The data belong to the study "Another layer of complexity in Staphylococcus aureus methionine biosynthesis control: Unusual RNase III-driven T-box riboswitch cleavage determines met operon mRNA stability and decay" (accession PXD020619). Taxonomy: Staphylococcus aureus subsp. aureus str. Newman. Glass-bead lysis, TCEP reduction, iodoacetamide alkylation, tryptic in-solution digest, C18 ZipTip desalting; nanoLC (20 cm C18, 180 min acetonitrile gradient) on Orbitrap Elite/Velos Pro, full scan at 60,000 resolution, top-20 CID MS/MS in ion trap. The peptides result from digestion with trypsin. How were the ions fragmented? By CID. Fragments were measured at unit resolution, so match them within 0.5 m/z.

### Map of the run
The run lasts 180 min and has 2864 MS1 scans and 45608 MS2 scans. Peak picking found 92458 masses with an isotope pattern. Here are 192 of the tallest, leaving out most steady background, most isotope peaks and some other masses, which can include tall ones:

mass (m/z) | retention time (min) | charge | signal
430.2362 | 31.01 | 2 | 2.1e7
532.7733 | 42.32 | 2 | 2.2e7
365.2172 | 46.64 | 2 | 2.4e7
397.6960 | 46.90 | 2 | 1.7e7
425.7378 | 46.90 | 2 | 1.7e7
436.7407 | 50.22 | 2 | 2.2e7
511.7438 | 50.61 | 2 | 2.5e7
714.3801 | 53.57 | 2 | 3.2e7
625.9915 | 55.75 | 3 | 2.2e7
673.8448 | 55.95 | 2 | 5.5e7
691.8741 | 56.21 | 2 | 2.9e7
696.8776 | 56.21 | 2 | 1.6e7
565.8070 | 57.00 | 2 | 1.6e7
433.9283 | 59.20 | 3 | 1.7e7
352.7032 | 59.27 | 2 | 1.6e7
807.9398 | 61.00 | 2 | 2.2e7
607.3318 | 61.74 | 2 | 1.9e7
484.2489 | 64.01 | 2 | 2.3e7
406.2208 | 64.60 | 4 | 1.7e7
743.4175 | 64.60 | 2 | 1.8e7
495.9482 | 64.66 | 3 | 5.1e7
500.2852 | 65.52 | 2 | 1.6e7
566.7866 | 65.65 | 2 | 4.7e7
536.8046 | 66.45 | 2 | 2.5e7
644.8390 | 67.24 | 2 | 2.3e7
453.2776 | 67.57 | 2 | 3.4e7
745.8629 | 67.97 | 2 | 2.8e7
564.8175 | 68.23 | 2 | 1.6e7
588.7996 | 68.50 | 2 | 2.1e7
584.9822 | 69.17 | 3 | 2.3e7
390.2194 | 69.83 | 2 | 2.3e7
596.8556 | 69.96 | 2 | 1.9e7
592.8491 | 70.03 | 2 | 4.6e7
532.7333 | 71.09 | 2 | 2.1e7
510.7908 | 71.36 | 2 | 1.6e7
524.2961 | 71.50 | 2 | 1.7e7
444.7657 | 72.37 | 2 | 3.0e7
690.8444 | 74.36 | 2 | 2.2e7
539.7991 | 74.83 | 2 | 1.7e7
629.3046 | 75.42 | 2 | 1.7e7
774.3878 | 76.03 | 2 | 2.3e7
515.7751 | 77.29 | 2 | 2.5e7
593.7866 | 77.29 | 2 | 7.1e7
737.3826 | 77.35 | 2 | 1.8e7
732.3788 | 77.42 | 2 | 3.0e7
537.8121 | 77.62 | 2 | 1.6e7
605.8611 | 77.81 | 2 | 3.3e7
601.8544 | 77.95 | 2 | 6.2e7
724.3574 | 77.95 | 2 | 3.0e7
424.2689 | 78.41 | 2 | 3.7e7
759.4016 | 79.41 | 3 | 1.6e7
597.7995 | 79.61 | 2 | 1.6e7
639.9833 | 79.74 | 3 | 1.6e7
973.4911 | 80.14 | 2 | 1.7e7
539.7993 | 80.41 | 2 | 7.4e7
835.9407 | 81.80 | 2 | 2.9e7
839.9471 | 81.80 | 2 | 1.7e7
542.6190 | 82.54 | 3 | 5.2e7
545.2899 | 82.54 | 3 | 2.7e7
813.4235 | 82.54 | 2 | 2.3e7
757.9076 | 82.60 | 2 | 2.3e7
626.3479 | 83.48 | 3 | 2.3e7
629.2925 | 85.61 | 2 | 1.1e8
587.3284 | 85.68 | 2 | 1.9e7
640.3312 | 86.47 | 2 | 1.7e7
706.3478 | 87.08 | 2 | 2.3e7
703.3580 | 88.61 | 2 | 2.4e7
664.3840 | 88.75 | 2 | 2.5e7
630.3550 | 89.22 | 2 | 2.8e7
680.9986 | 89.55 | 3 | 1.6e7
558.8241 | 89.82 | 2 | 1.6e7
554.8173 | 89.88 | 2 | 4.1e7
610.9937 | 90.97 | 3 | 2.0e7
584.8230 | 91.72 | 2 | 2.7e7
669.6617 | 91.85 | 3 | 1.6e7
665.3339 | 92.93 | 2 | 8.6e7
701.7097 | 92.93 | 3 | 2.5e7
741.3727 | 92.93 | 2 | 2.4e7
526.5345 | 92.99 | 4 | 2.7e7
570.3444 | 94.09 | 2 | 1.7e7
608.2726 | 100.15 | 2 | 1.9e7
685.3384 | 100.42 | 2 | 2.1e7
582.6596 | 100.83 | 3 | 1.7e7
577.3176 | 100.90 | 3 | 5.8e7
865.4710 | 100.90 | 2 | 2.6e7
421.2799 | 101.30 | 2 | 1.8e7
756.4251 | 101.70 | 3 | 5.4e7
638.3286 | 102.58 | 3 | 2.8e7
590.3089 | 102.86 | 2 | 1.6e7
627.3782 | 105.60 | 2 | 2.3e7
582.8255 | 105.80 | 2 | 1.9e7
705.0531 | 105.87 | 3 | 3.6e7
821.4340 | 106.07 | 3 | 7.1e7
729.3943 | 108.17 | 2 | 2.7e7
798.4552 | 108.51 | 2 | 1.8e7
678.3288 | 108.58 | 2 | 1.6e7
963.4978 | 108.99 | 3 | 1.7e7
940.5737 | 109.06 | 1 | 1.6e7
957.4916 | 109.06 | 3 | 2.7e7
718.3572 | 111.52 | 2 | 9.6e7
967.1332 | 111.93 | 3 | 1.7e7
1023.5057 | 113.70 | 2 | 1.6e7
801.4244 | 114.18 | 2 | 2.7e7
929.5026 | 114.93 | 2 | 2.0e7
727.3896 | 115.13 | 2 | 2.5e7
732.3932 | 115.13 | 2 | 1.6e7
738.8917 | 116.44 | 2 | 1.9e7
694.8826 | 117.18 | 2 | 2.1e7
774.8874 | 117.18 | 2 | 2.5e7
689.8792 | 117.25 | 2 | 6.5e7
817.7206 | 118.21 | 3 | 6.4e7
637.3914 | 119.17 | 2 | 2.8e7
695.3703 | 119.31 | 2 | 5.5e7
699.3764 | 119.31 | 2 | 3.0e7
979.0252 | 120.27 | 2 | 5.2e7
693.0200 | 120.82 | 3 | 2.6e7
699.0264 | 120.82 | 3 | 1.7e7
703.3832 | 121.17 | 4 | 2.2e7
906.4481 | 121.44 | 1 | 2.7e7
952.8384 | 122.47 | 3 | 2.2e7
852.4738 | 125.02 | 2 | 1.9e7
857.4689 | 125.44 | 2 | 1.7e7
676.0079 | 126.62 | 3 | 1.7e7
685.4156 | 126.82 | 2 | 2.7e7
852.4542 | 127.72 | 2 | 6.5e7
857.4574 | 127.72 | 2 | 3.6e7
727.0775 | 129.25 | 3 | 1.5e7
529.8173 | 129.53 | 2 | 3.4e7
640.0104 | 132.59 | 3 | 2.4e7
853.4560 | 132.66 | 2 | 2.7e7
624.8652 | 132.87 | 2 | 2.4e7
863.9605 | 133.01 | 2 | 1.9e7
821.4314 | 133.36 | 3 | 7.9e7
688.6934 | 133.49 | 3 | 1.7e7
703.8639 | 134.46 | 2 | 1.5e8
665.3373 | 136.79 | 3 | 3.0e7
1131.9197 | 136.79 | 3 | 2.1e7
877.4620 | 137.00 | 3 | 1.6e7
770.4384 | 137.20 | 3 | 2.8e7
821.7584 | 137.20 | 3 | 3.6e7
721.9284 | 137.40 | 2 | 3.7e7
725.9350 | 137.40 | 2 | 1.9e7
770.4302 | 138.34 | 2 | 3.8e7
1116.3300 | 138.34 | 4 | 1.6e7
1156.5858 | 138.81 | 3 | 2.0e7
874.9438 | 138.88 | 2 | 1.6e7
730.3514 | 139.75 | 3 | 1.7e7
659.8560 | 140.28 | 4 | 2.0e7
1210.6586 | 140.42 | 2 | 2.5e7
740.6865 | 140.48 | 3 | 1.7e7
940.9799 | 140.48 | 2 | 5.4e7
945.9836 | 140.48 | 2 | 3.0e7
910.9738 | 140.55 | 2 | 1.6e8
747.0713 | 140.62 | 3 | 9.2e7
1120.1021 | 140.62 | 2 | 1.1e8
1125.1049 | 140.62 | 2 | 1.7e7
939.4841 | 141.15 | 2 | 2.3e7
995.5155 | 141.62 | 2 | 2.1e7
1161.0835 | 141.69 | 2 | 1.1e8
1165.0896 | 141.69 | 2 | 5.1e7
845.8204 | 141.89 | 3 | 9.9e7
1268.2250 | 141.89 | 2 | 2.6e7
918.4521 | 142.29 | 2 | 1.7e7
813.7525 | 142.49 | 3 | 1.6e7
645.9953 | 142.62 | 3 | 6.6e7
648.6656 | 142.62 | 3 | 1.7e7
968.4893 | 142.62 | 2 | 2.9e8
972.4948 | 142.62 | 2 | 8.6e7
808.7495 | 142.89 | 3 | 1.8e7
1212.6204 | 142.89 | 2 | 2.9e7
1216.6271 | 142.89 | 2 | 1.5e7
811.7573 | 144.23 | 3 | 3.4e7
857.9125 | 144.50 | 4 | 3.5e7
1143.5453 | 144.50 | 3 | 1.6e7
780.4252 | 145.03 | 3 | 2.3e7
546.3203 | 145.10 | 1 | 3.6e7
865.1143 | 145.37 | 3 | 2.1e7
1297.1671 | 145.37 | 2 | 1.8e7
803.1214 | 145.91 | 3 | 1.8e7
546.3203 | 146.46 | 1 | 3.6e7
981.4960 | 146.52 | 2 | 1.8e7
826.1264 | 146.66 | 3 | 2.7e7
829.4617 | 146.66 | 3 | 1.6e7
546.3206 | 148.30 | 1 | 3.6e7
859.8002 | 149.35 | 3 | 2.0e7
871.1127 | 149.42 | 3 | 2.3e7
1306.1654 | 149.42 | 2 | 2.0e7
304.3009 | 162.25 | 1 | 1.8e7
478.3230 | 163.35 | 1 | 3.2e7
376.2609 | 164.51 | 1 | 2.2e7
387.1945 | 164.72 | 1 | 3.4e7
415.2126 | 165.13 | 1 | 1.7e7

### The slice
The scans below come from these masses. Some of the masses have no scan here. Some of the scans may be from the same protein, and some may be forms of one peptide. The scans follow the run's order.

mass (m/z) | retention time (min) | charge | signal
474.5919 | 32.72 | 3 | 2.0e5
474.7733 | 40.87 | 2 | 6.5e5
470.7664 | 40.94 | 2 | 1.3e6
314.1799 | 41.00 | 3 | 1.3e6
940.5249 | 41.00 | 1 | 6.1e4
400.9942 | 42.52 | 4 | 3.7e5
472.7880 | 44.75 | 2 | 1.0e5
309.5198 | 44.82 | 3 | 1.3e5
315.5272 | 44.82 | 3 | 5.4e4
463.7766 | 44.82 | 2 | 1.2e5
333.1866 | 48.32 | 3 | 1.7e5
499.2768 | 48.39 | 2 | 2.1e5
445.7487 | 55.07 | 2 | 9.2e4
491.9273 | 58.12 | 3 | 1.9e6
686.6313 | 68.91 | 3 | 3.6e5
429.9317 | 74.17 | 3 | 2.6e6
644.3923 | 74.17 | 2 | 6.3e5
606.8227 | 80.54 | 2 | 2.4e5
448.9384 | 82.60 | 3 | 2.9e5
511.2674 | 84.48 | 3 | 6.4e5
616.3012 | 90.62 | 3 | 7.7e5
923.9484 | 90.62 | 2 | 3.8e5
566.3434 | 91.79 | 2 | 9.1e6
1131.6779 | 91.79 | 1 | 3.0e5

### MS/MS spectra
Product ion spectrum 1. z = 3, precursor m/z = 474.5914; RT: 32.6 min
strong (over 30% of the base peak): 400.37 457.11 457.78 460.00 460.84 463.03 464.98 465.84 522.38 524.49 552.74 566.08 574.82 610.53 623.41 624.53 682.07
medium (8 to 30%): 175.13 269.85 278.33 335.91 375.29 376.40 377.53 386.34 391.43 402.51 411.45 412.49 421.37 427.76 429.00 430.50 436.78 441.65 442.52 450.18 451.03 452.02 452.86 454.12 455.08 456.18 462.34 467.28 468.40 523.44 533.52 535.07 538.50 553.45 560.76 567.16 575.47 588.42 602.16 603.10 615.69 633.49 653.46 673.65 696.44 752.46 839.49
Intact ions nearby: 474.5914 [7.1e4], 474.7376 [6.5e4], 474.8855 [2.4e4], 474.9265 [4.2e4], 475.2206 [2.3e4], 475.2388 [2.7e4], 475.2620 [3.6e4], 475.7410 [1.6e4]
Ion assignments: y1 +R (175.13), y3 +TV (375.29), y4 +F (522.38), y5 +T (623.41), y6 +E (752.46), y7 +S (839.49), y12++ (633.49), b7++ (335.91), b8++ +E (400.37), b9++ +T (451.03), b10++ +F (524.49), b11++ +T (574.82), b12++ +V (624.53), b5-NH3 (467.28), y3 M+1 (376.40), y4 M+1 (523.44)
Proposed peptide: RRGGGVSETFTVR
Est. probability: 0.99

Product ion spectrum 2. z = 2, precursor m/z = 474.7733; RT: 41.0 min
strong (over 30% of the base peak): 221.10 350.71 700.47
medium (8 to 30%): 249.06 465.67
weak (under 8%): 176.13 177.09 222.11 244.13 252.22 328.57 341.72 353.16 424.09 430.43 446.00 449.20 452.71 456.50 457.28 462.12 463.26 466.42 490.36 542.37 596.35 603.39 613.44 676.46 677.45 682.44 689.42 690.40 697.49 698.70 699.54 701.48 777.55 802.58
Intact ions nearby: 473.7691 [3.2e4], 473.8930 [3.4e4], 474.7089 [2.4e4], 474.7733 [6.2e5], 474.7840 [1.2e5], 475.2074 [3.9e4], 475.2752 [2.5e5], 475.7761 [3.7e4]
Ion assignments: y2 +PK(+8.01) (252.22), y3 +T (353.16), y4 +H (490.36), y5 +L (603.39), y6 +P (700.47), y6++ (350.71), b2 +TF (249.06), b5 +PLH (596.35), y6-H2O (682.44), y6-H2O++ (341.72), a2 (221.10), prec-H2O++ (465.67), y6 M+1 (701.48)
Proposed peptide: TFPLHTPK(+8.01)
Est. probability: 0.99

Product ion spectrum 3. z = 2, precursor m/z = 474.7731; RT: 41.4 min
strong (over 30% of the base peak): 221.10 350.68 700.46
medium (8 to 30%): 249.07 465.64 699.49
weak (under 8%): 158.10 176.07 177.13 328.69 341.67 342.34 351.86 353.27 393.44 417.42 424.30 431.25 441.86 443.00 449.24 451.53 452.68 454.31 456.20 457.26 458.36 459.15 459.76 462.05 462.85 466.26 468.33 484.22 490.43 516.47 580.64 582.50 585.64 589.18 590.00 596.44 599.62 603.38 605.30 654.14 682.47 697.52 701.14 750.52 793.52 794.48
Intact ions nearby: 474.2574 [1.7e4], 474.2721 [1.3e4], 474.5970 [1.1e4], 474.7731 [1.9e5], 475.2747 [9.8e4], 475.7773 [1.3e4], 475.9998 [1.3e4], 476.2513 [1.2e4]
The same precursor as scan 2 and at about the same time. Recurring here: scan 2's b2, b5, y3, y4, y5, y6 and y6++.
Ion assignments: y3 +TPK(+8.01) (353.27), y4 +H (490.43), y5 +L (603.38), y6 +P (700.46), y6++ (350.68), y7++ +F (424.30), b2 +TF (249.07), b5 +PLH (596.44), y6-H2O (682.47), a2 (221.10), prec-H2O++ (465.64)
Proposed peptide: TFPLHTPK(+8.01)
Est. probability: 0.99

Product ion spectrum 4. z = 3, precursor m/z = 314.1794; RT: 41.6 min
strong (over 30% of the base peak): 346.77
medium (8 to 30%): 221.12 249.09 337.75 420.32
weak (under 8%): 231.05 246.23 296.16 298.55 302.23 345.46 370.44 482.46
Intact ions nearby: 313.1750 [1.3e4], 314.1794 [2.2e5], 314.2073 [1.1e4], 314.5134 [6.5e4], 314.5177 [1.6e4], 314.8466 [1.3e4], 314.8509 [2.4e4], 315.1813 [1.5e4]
Against scan 3, this peptide measures about 8.02 Da lighter. Recurring here: that scan's b2. Shifted by that mass, divided by the ion's charge: scan 3's y6++ to 346.77, y7++ to 420.32.
Ion assignments: y6++ (346.77), y7++ +F (420.32), b2 +TF (249.09), y6-H2O++ (337.75), a2 or b4-H2O++ (221.12)
Proposed peptide: TFPLHTPK
Est. probability: 0.99

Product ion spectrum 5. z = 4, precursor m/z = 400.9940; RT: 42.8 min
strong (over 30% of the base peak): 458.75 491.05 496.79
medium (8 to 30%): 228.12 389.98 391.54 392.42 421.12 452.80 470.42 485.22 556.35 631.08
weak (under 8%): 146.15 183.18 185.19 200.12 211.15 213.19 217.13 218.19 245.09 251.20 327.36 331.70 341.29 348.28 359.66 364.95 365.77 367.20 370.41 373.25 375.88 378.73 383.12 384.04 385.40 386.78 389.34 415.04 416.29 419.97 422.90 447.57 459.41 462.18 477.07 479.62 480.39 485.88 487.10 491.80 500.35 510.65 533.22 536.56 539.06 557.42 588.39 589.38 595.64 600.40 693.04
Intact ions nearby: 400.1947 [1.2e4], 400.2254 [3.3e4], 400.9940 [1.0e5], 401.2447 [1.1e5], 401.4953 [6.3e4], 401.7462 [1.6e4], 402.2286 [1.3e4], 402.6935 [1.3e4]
Ion assignments: none made
Proposed peptide: no confident match

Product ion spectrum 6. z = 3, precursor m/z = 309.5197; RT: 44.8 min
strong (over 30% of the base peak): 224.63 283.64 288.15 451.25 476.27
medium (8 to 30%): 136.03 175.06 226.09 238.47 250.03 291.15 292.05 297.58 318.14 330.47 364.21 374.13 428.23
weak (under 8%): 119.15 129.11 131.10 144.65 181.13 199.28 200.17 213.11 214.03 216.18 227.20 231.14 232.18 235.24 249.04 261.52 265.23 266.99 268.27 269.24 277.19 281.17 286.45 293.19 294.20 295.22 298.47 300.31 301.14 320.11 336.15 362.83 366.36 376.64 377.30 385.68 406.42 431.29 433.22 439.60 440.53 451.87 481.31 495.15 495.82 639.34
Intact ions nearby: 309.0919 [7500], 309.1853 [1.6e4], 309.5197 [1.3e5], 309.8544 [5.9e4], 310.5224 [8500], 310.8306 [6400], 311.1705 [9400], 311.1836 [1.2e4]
Ion assignments: y1 +R (175.06), y2 +L (288.15), y3 +Y (451.25), y3++ (226.09), y5++ +LY (364.21), y6++ +K (428.23), b4 (476.27), b4++ (238.47), b5 +Y (639.34), y3-H2O (433.22), Y immonium (136.03)
Proposed peptide: AKLYYLR
Est. probability: 0.99

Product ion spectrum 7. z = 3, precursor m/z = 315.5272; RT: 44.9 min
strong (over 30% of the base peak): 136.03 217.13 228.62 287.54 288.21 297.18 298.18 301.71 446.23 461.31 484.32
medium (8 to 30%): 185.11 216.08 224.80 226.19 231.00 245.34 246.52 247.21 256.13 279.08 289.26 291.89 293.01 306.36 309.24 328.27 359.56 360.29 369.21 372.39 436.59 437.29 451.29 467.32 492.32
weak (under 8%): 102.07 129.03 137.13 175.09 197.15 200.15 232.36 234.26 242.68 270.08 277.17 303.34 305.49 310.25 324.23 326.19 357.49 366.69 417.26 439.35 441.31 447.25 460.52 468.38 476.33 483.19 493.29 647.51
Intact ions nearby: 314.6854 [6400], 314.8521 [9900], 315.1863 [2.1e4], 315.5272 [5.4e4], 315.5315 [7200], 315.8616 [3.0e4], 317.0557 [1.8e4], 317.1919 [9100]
Ion assignments: y1 +R(+10.01) (185.11), y2 +L (298.18), y3 +Y (461.31), y5++ +LY (369.21), y6++ +K(+8.01) (437.29), b4 (484.32), b4++ (242.68), b5 +Y (647.51), b5++ (324.23), Y immonium (136.03)
Proposed peptide: AK(+8.01)LYYLR(+10.01)
Est. probability: 0.95

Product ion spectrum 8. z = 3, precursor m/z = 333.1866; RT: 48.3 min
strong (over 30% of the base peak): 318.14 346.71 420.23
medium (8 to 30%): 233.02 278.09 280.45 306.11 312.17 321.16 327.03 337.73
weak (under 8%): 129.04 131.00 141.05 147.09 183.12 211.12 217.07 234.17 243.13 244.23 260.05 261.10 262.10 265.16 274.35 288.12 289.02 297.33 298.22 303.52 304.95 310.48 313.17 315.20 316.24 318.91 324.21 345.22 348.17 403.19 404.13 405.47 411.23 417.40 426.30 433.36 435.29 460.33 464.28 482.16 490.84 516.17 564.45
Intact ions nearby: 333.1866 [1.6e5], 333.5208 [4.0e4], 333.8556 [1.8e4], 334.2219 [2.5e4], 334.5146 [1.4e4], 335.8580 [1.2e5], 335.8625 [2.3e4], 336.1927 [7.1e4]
Relative to scan 4, the neutral mass is about 57.02 Da heavier. Shared peaks include scan 4's y6++ and y7++. Moved by the same mass: that scan's b2 to 306.11.
Ion assignments: y1 +K (147.09), y3 +TP (345.22), y4 +H (482.16), y6++ +PL (346.71), y7++ +F (420.23), y7+++ (280.45), b2 +(+57.02)-TF (306.11), y4-H2O (464.28), y6-H2O++ (337.73), b2-H2O (288.12), b5-H2O++ (318.14), a2 (278.09), y4-H2O++ or y4-NH3++ (233.02)
Proposed peptide: (+57.02)-TFPLHTPK
Est. probability: 0.90

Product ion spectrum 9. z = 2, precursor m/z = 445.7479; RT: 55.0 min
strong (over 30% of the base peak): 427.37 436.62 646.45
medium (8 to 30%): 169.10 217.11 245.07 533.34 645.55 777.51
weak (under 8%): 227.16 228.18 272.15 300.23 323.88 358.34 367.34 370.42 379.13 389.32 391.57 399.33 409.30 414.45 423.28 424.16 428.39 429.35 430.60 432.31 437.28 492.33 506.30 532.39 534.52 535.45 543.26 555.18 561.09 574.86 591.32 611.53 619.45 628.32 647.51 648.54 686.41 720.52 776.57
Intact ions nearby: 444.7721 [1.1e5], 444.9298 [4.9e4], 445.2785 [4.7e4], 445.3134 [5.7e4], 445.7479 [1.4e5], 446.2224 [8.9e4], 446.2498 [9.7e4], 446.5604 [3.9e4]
Ion assignments: y4 (533.34), y5 +L (646.45), y6 +M (777.51), b2 +LM (245.07), b3 +L (358.34), y5-H2O (628.32), a2 (217.11), prec-H2O++ (436.62), y4 M+1 (534.52), y5 M+1 (647.51)
Proposed peptide: LMLTNYK(+8.01)
Est. probability: 0.95

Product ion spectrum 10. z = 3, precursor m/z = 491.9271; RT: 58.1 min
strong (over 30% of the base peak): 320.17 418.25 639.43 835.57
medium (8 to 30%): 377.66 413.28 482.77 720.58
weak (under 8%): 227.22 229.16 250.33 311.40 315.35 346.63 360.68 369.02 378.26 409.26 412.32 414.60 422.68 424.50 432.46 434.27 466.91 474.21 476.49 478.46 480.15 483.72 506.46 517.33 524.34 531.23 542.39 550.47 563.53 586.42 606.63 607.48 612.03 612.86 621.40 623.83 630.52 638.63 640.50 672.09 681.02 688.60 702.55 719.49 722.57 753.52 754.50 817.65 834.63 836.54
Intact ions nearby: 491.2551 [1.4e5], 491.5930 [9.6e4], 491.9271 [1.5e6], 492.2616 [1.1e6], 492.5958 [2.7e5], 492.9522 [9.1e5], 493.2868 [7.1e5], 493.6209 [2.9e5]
Ion assignments: none made
Proposed peptide: no peptide assigned

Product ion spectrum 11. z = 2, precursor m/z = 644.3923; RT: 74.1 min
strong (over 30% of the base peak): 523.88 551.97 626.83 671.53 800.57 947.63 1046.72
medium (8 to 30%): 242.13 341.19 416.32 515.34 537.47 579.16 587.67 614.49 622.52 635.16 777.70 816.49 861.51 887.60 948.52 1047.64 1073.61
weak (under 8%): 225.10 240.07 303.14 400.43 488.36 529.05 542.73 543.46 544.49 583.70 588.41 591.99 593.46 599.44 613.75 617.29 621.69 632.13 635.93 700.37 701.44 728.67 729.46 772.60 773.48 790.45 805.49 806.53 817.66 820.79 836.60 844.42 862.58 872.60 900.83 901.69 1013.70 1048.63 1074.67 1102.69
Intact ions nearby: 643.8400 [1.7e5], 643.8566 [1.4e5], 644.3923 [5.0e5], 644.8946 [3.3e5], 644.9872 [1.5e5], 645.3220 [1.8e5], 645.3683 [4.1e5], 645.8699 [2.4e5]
Ion assignments: y2 +KR (303.14), y3 +I (416.32), y4 +V (515.34), y5 +V (614.49), y6 +G (671.53), y7 +E (800.57), y8 +F (947.63), y9 +V (1046.72), y9++ (523.88), b2 +IQ (242.13), b3 +V (341.19), b4 +F (488.36), b5 +E (617.29), b7 +GV (773.48), b8 +V (872.60), b2-NH3 (225.10), b5-H2O (599.44), y8 M+1 (948.52), y9 M+1 (1047.64)
Proposed peptide: IQVFEGVVIKR
Est. probability: 0.99

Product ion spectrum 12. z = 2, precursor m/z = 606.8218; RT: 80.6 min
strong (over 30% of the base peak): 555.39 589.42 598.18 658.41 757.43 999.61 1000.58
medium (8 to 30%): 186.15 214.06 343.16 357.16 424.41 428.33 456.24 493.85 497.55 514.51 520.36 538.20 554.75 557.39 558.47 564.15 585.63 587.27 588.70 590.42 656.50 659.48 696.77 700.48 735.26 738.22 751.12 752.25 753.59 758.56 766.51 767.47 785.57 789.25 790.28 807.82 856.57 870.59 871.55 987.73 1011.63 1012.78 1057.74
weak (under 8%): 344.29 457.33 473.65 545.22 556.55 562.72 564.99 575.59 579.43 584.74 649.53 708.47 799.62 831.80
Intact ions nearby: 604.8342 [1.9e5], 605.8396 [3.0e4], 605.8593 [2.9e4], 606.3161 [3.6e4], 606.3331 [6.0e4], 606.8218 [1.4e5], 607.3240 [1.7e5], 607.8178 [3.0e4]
Ion assignments: none made
Proposed peptide: no confident match

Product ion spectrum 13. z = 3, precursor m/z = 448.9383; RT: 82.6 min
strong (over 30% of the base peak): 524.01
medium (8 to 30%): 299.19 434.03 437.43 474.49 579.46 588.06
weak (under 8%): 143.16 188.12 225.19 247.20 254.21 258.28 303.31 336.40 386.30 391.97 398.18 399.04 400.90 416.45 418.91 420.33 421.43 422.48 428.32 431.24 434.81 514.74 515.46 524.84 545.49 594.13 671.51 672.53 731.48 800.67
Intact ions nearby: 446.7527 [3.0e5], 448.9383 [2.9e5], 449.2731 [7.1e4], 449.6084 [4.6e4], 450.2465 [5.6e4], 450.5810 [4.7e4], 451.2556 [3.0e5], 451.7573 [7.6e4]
Relative to scan 11, this peptide measures about 57.02 Da heavier. The peaks in common include that scan's y4, y6 and y9++. Moved by the same mass: that scan's b2 to 299.19, b3 to 398.18.
Ion assignments: y4 (515.46), y6 +GV (671.51), y6++ (336.40), y7++ +E (400.90), y8++ +F (474.49), y9++ +V (524.01), y10++ +Q (588.06), b2 +(+57.02)-IQ (299.19), b3 +V (398.18), a1 (143.16), y6 M+1 (672.53)
Proposed peptide: (+57.02)-IQVFEGVVIKR
Est. probability: 0.85
Could also be: something else 0.15

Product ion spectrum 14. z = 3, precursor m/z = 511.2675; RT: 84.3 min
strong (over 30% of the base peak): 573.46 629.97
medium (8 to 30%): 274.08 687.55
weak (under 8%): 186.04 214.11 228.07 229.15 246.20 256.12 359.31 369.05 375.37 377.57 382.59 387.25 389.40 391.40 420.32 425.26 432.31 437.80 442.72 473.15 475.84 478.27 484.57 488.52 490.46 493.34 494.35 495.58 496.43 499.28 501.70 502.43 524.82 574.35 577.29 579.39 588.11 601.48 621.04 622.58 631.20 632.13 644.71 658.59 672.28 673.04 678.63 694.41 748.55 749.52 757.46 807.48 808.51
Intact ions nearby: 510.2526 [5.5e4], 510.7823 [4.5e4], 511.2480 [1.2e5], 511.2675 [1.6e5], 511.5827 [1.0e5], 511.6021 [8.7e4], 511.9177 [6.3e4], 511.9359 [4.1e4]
Ion assignments: y6 (658.59), y9++ +SFR (524.82), y10++ +P (573.46), y11++ +L (629.97), y12++ +D (687.55), b2 +(+57.02)-TD (274.08), b3 +L (387.25), b2-H2O (256.12)
Proposed peptide: (+57.02)-TDLPSFRPGDTLR
Est. probability: 0.75
Could also be: something else 0.25

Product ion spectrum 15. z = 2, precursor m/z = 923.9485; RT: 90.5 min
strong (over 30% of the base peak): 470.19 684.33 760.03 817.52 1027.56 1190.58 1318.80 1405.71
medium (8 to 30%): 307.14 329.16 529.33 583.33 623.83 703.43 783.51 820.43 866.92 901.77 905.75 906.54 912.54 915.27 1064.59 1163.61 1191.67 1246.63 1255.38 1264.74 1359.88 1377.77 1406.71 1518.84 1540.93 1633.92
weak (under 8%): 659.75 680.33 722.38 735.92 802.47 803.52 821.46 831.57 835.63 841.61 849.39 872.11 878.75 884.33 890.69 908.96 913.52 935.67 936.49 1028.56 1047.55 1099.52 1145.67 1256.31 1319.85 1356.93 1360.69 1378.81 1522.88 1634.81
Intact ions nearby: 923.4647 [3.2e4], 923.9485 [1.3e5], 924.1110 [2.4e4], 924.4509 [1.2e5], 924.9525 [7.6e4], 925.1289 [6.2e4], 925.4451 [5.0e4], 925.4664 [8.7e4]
Ion assignments: y2 +C(+57.02)K (307.14), y3 +Y (470.19), y4 +I (583.33), y5 +T (684.33), y6 +V (783.51), y7 +E (912.54), y8 +D (1027.56), y9 +Y (1190.58), y10 +K (1318.80), y11 +S (1405.71), y11++ (703.43), y12 +L (1518.84), y12++ (760.03), y13 +D (1633.92), y13++ (817.52), y14++ +V (866.92), b3 +NVD (329.16), b5 +LS (529.33), b7 +KY (820.43), b8 +D (935.67), b9 +E (1064.59), b10 +V (1163.61), b11 +T (1264.74), b12 +I (1377.77), b13 +Y (1540.93), b7-H2O (802.47), b7-NH3 (803.52), b9-NH3 (1047.55), b10-H2O (1145.67), b11-H2O (1246.63), b12-H2O (1359.88), b13-H2O (1522.88), prec-H2O++ (915.27), b7 M+1 (821.46), y7 M+1 (913.52), y8 M+1 (1028.56), y9 M+1 (1191.67), y10 M+1 (1319.85), b12 M+1 (1378.81), y11 M+1 (1406.71), y13 M+1 (1634.81)
Proposed peptide: NVDLSKYDEVTIYC(+57.02)K
Est. probability: 0.99

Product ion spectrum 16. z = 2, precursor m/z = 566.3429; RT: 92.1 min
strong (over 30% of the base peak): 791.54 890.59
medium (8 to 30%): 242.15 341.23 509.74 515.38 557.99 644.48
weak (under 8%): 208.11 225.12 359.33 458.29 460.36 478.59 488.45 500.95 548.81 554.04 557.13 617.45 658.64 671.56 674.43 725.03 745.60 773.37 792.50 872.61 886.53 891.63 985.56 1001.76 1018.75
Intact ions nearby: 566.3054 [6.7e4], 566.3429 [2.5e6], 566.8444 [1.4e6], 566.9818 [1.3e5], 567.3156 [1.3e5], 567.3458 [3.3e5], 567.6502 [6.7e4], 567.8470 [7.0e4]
Against scan 11, this peptide measures about 156.10 Da lighter. Recurring here: scan 11's b2, b3 and b5. Moved by the same mass: scan 11's y4 to 359.33 (y3 here), y6 to 515.38 (y5 here), y7 to 644.48 (y6 here), y8 to 791.54 (y7 here), y9 to 890.59 (y8 here).
Ion assignments: y3 +VIK (359.33), y5 +GV (515.38), y6 +E (644.48), y7 +F (791.54), y8 +V (890.59), y9 +Q (1018.75), y9++ (509.74), b2 +IQ (242.15), b3 +V (341.23), b5 +FE (617.45), b6 +G (674.43), b9 +VVI (985.56), y9-NH3 (1001.76), y9-H2O++ (500.95), b2-NH3 (225.12), y7 M+1 (792.50), y8 M+1 (891.63)
Proposed peptide: IQVFEGVVIK
Est. probability: 0.99

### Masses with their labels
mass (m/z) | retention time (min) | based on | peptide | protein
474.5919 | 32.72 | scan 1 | RRGGGVSETFTVR | rplS
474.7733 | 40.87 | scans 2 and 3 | TFPLHTPK(+8.01) | rplS
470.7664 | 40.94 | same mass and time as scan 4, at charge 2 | TFPLHTPK | rplS
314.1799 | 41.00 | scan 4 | TFPLHTPK | rplS
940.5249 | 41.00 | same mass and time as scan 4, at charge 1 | TFPLHTPK | rplS
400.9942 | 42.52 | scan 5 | no label | -
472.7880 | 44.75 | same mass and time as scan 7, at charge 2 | AK(+8.01)LYYLR(+10.01) | rplS
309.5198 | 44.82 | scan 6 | AKLYYLR | rplS
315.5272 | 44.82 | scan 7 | AK(+8.01)LYYLR(+10.01) | rplS
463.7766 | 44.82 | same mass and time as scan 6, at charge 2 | AKLYYLR | rplS
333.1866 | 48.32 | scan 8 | (+57.02)-TFPLHTPK | rplS
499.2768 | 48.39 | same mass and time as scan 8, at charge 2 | (+57.02)-TFPLHTPK | rplS
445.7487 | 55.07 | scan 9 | LMLTNYK(+8.01) | Uncharacterized protein (A0A0H3K7H0)
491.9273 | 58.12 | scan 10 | no label | -
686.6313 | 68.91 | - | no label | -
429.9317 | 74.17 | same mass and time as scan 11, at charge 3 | IQVFEGVVIKR | rplS
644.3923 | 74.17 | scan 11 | IQVFEGVVIKR | rplS
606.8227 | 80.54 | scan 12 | no label | -
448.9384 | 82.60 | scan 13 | (+57.02)-IQVFEGVVIKR | rplS
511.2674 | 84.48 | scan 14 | (+57.02)-TDLPSFRPGDTLR (uncertain) | rplS, if the peptide is right
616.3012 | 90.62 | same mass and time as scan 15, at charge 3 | NVDLSKYDEVTIYC(+57.02)K | Uncharacterized protein (A0A0H3K7H0)
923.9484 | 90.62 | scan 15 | NVDLSKYDEVTIYC(+57.02)K | Uncharacterized protein (A0A0H3K7H0)
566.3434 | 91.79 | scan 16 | IQVFEGVVIK | rplS
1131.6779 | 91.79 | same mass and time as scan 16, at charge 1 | IQVFEGVVIK | rplS

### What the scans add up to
- Scans 1, 2, 3, 4, 6, 7, 8, 11, 13 and 16: 5 peptides of Large ribosomal subunit protein bL19 (rplS, A6QGE1). These scans cover residues 42-64, 75-82 and 97-103 of its 116 residues. Scan 14 may belong here too.
- Scans 9 and 15: 2 peptides of Uncharacterized protein (NWMN_0677, A0A0H3K7H0). These scans cover residues 75-81 and 120-134 of its 146 residues.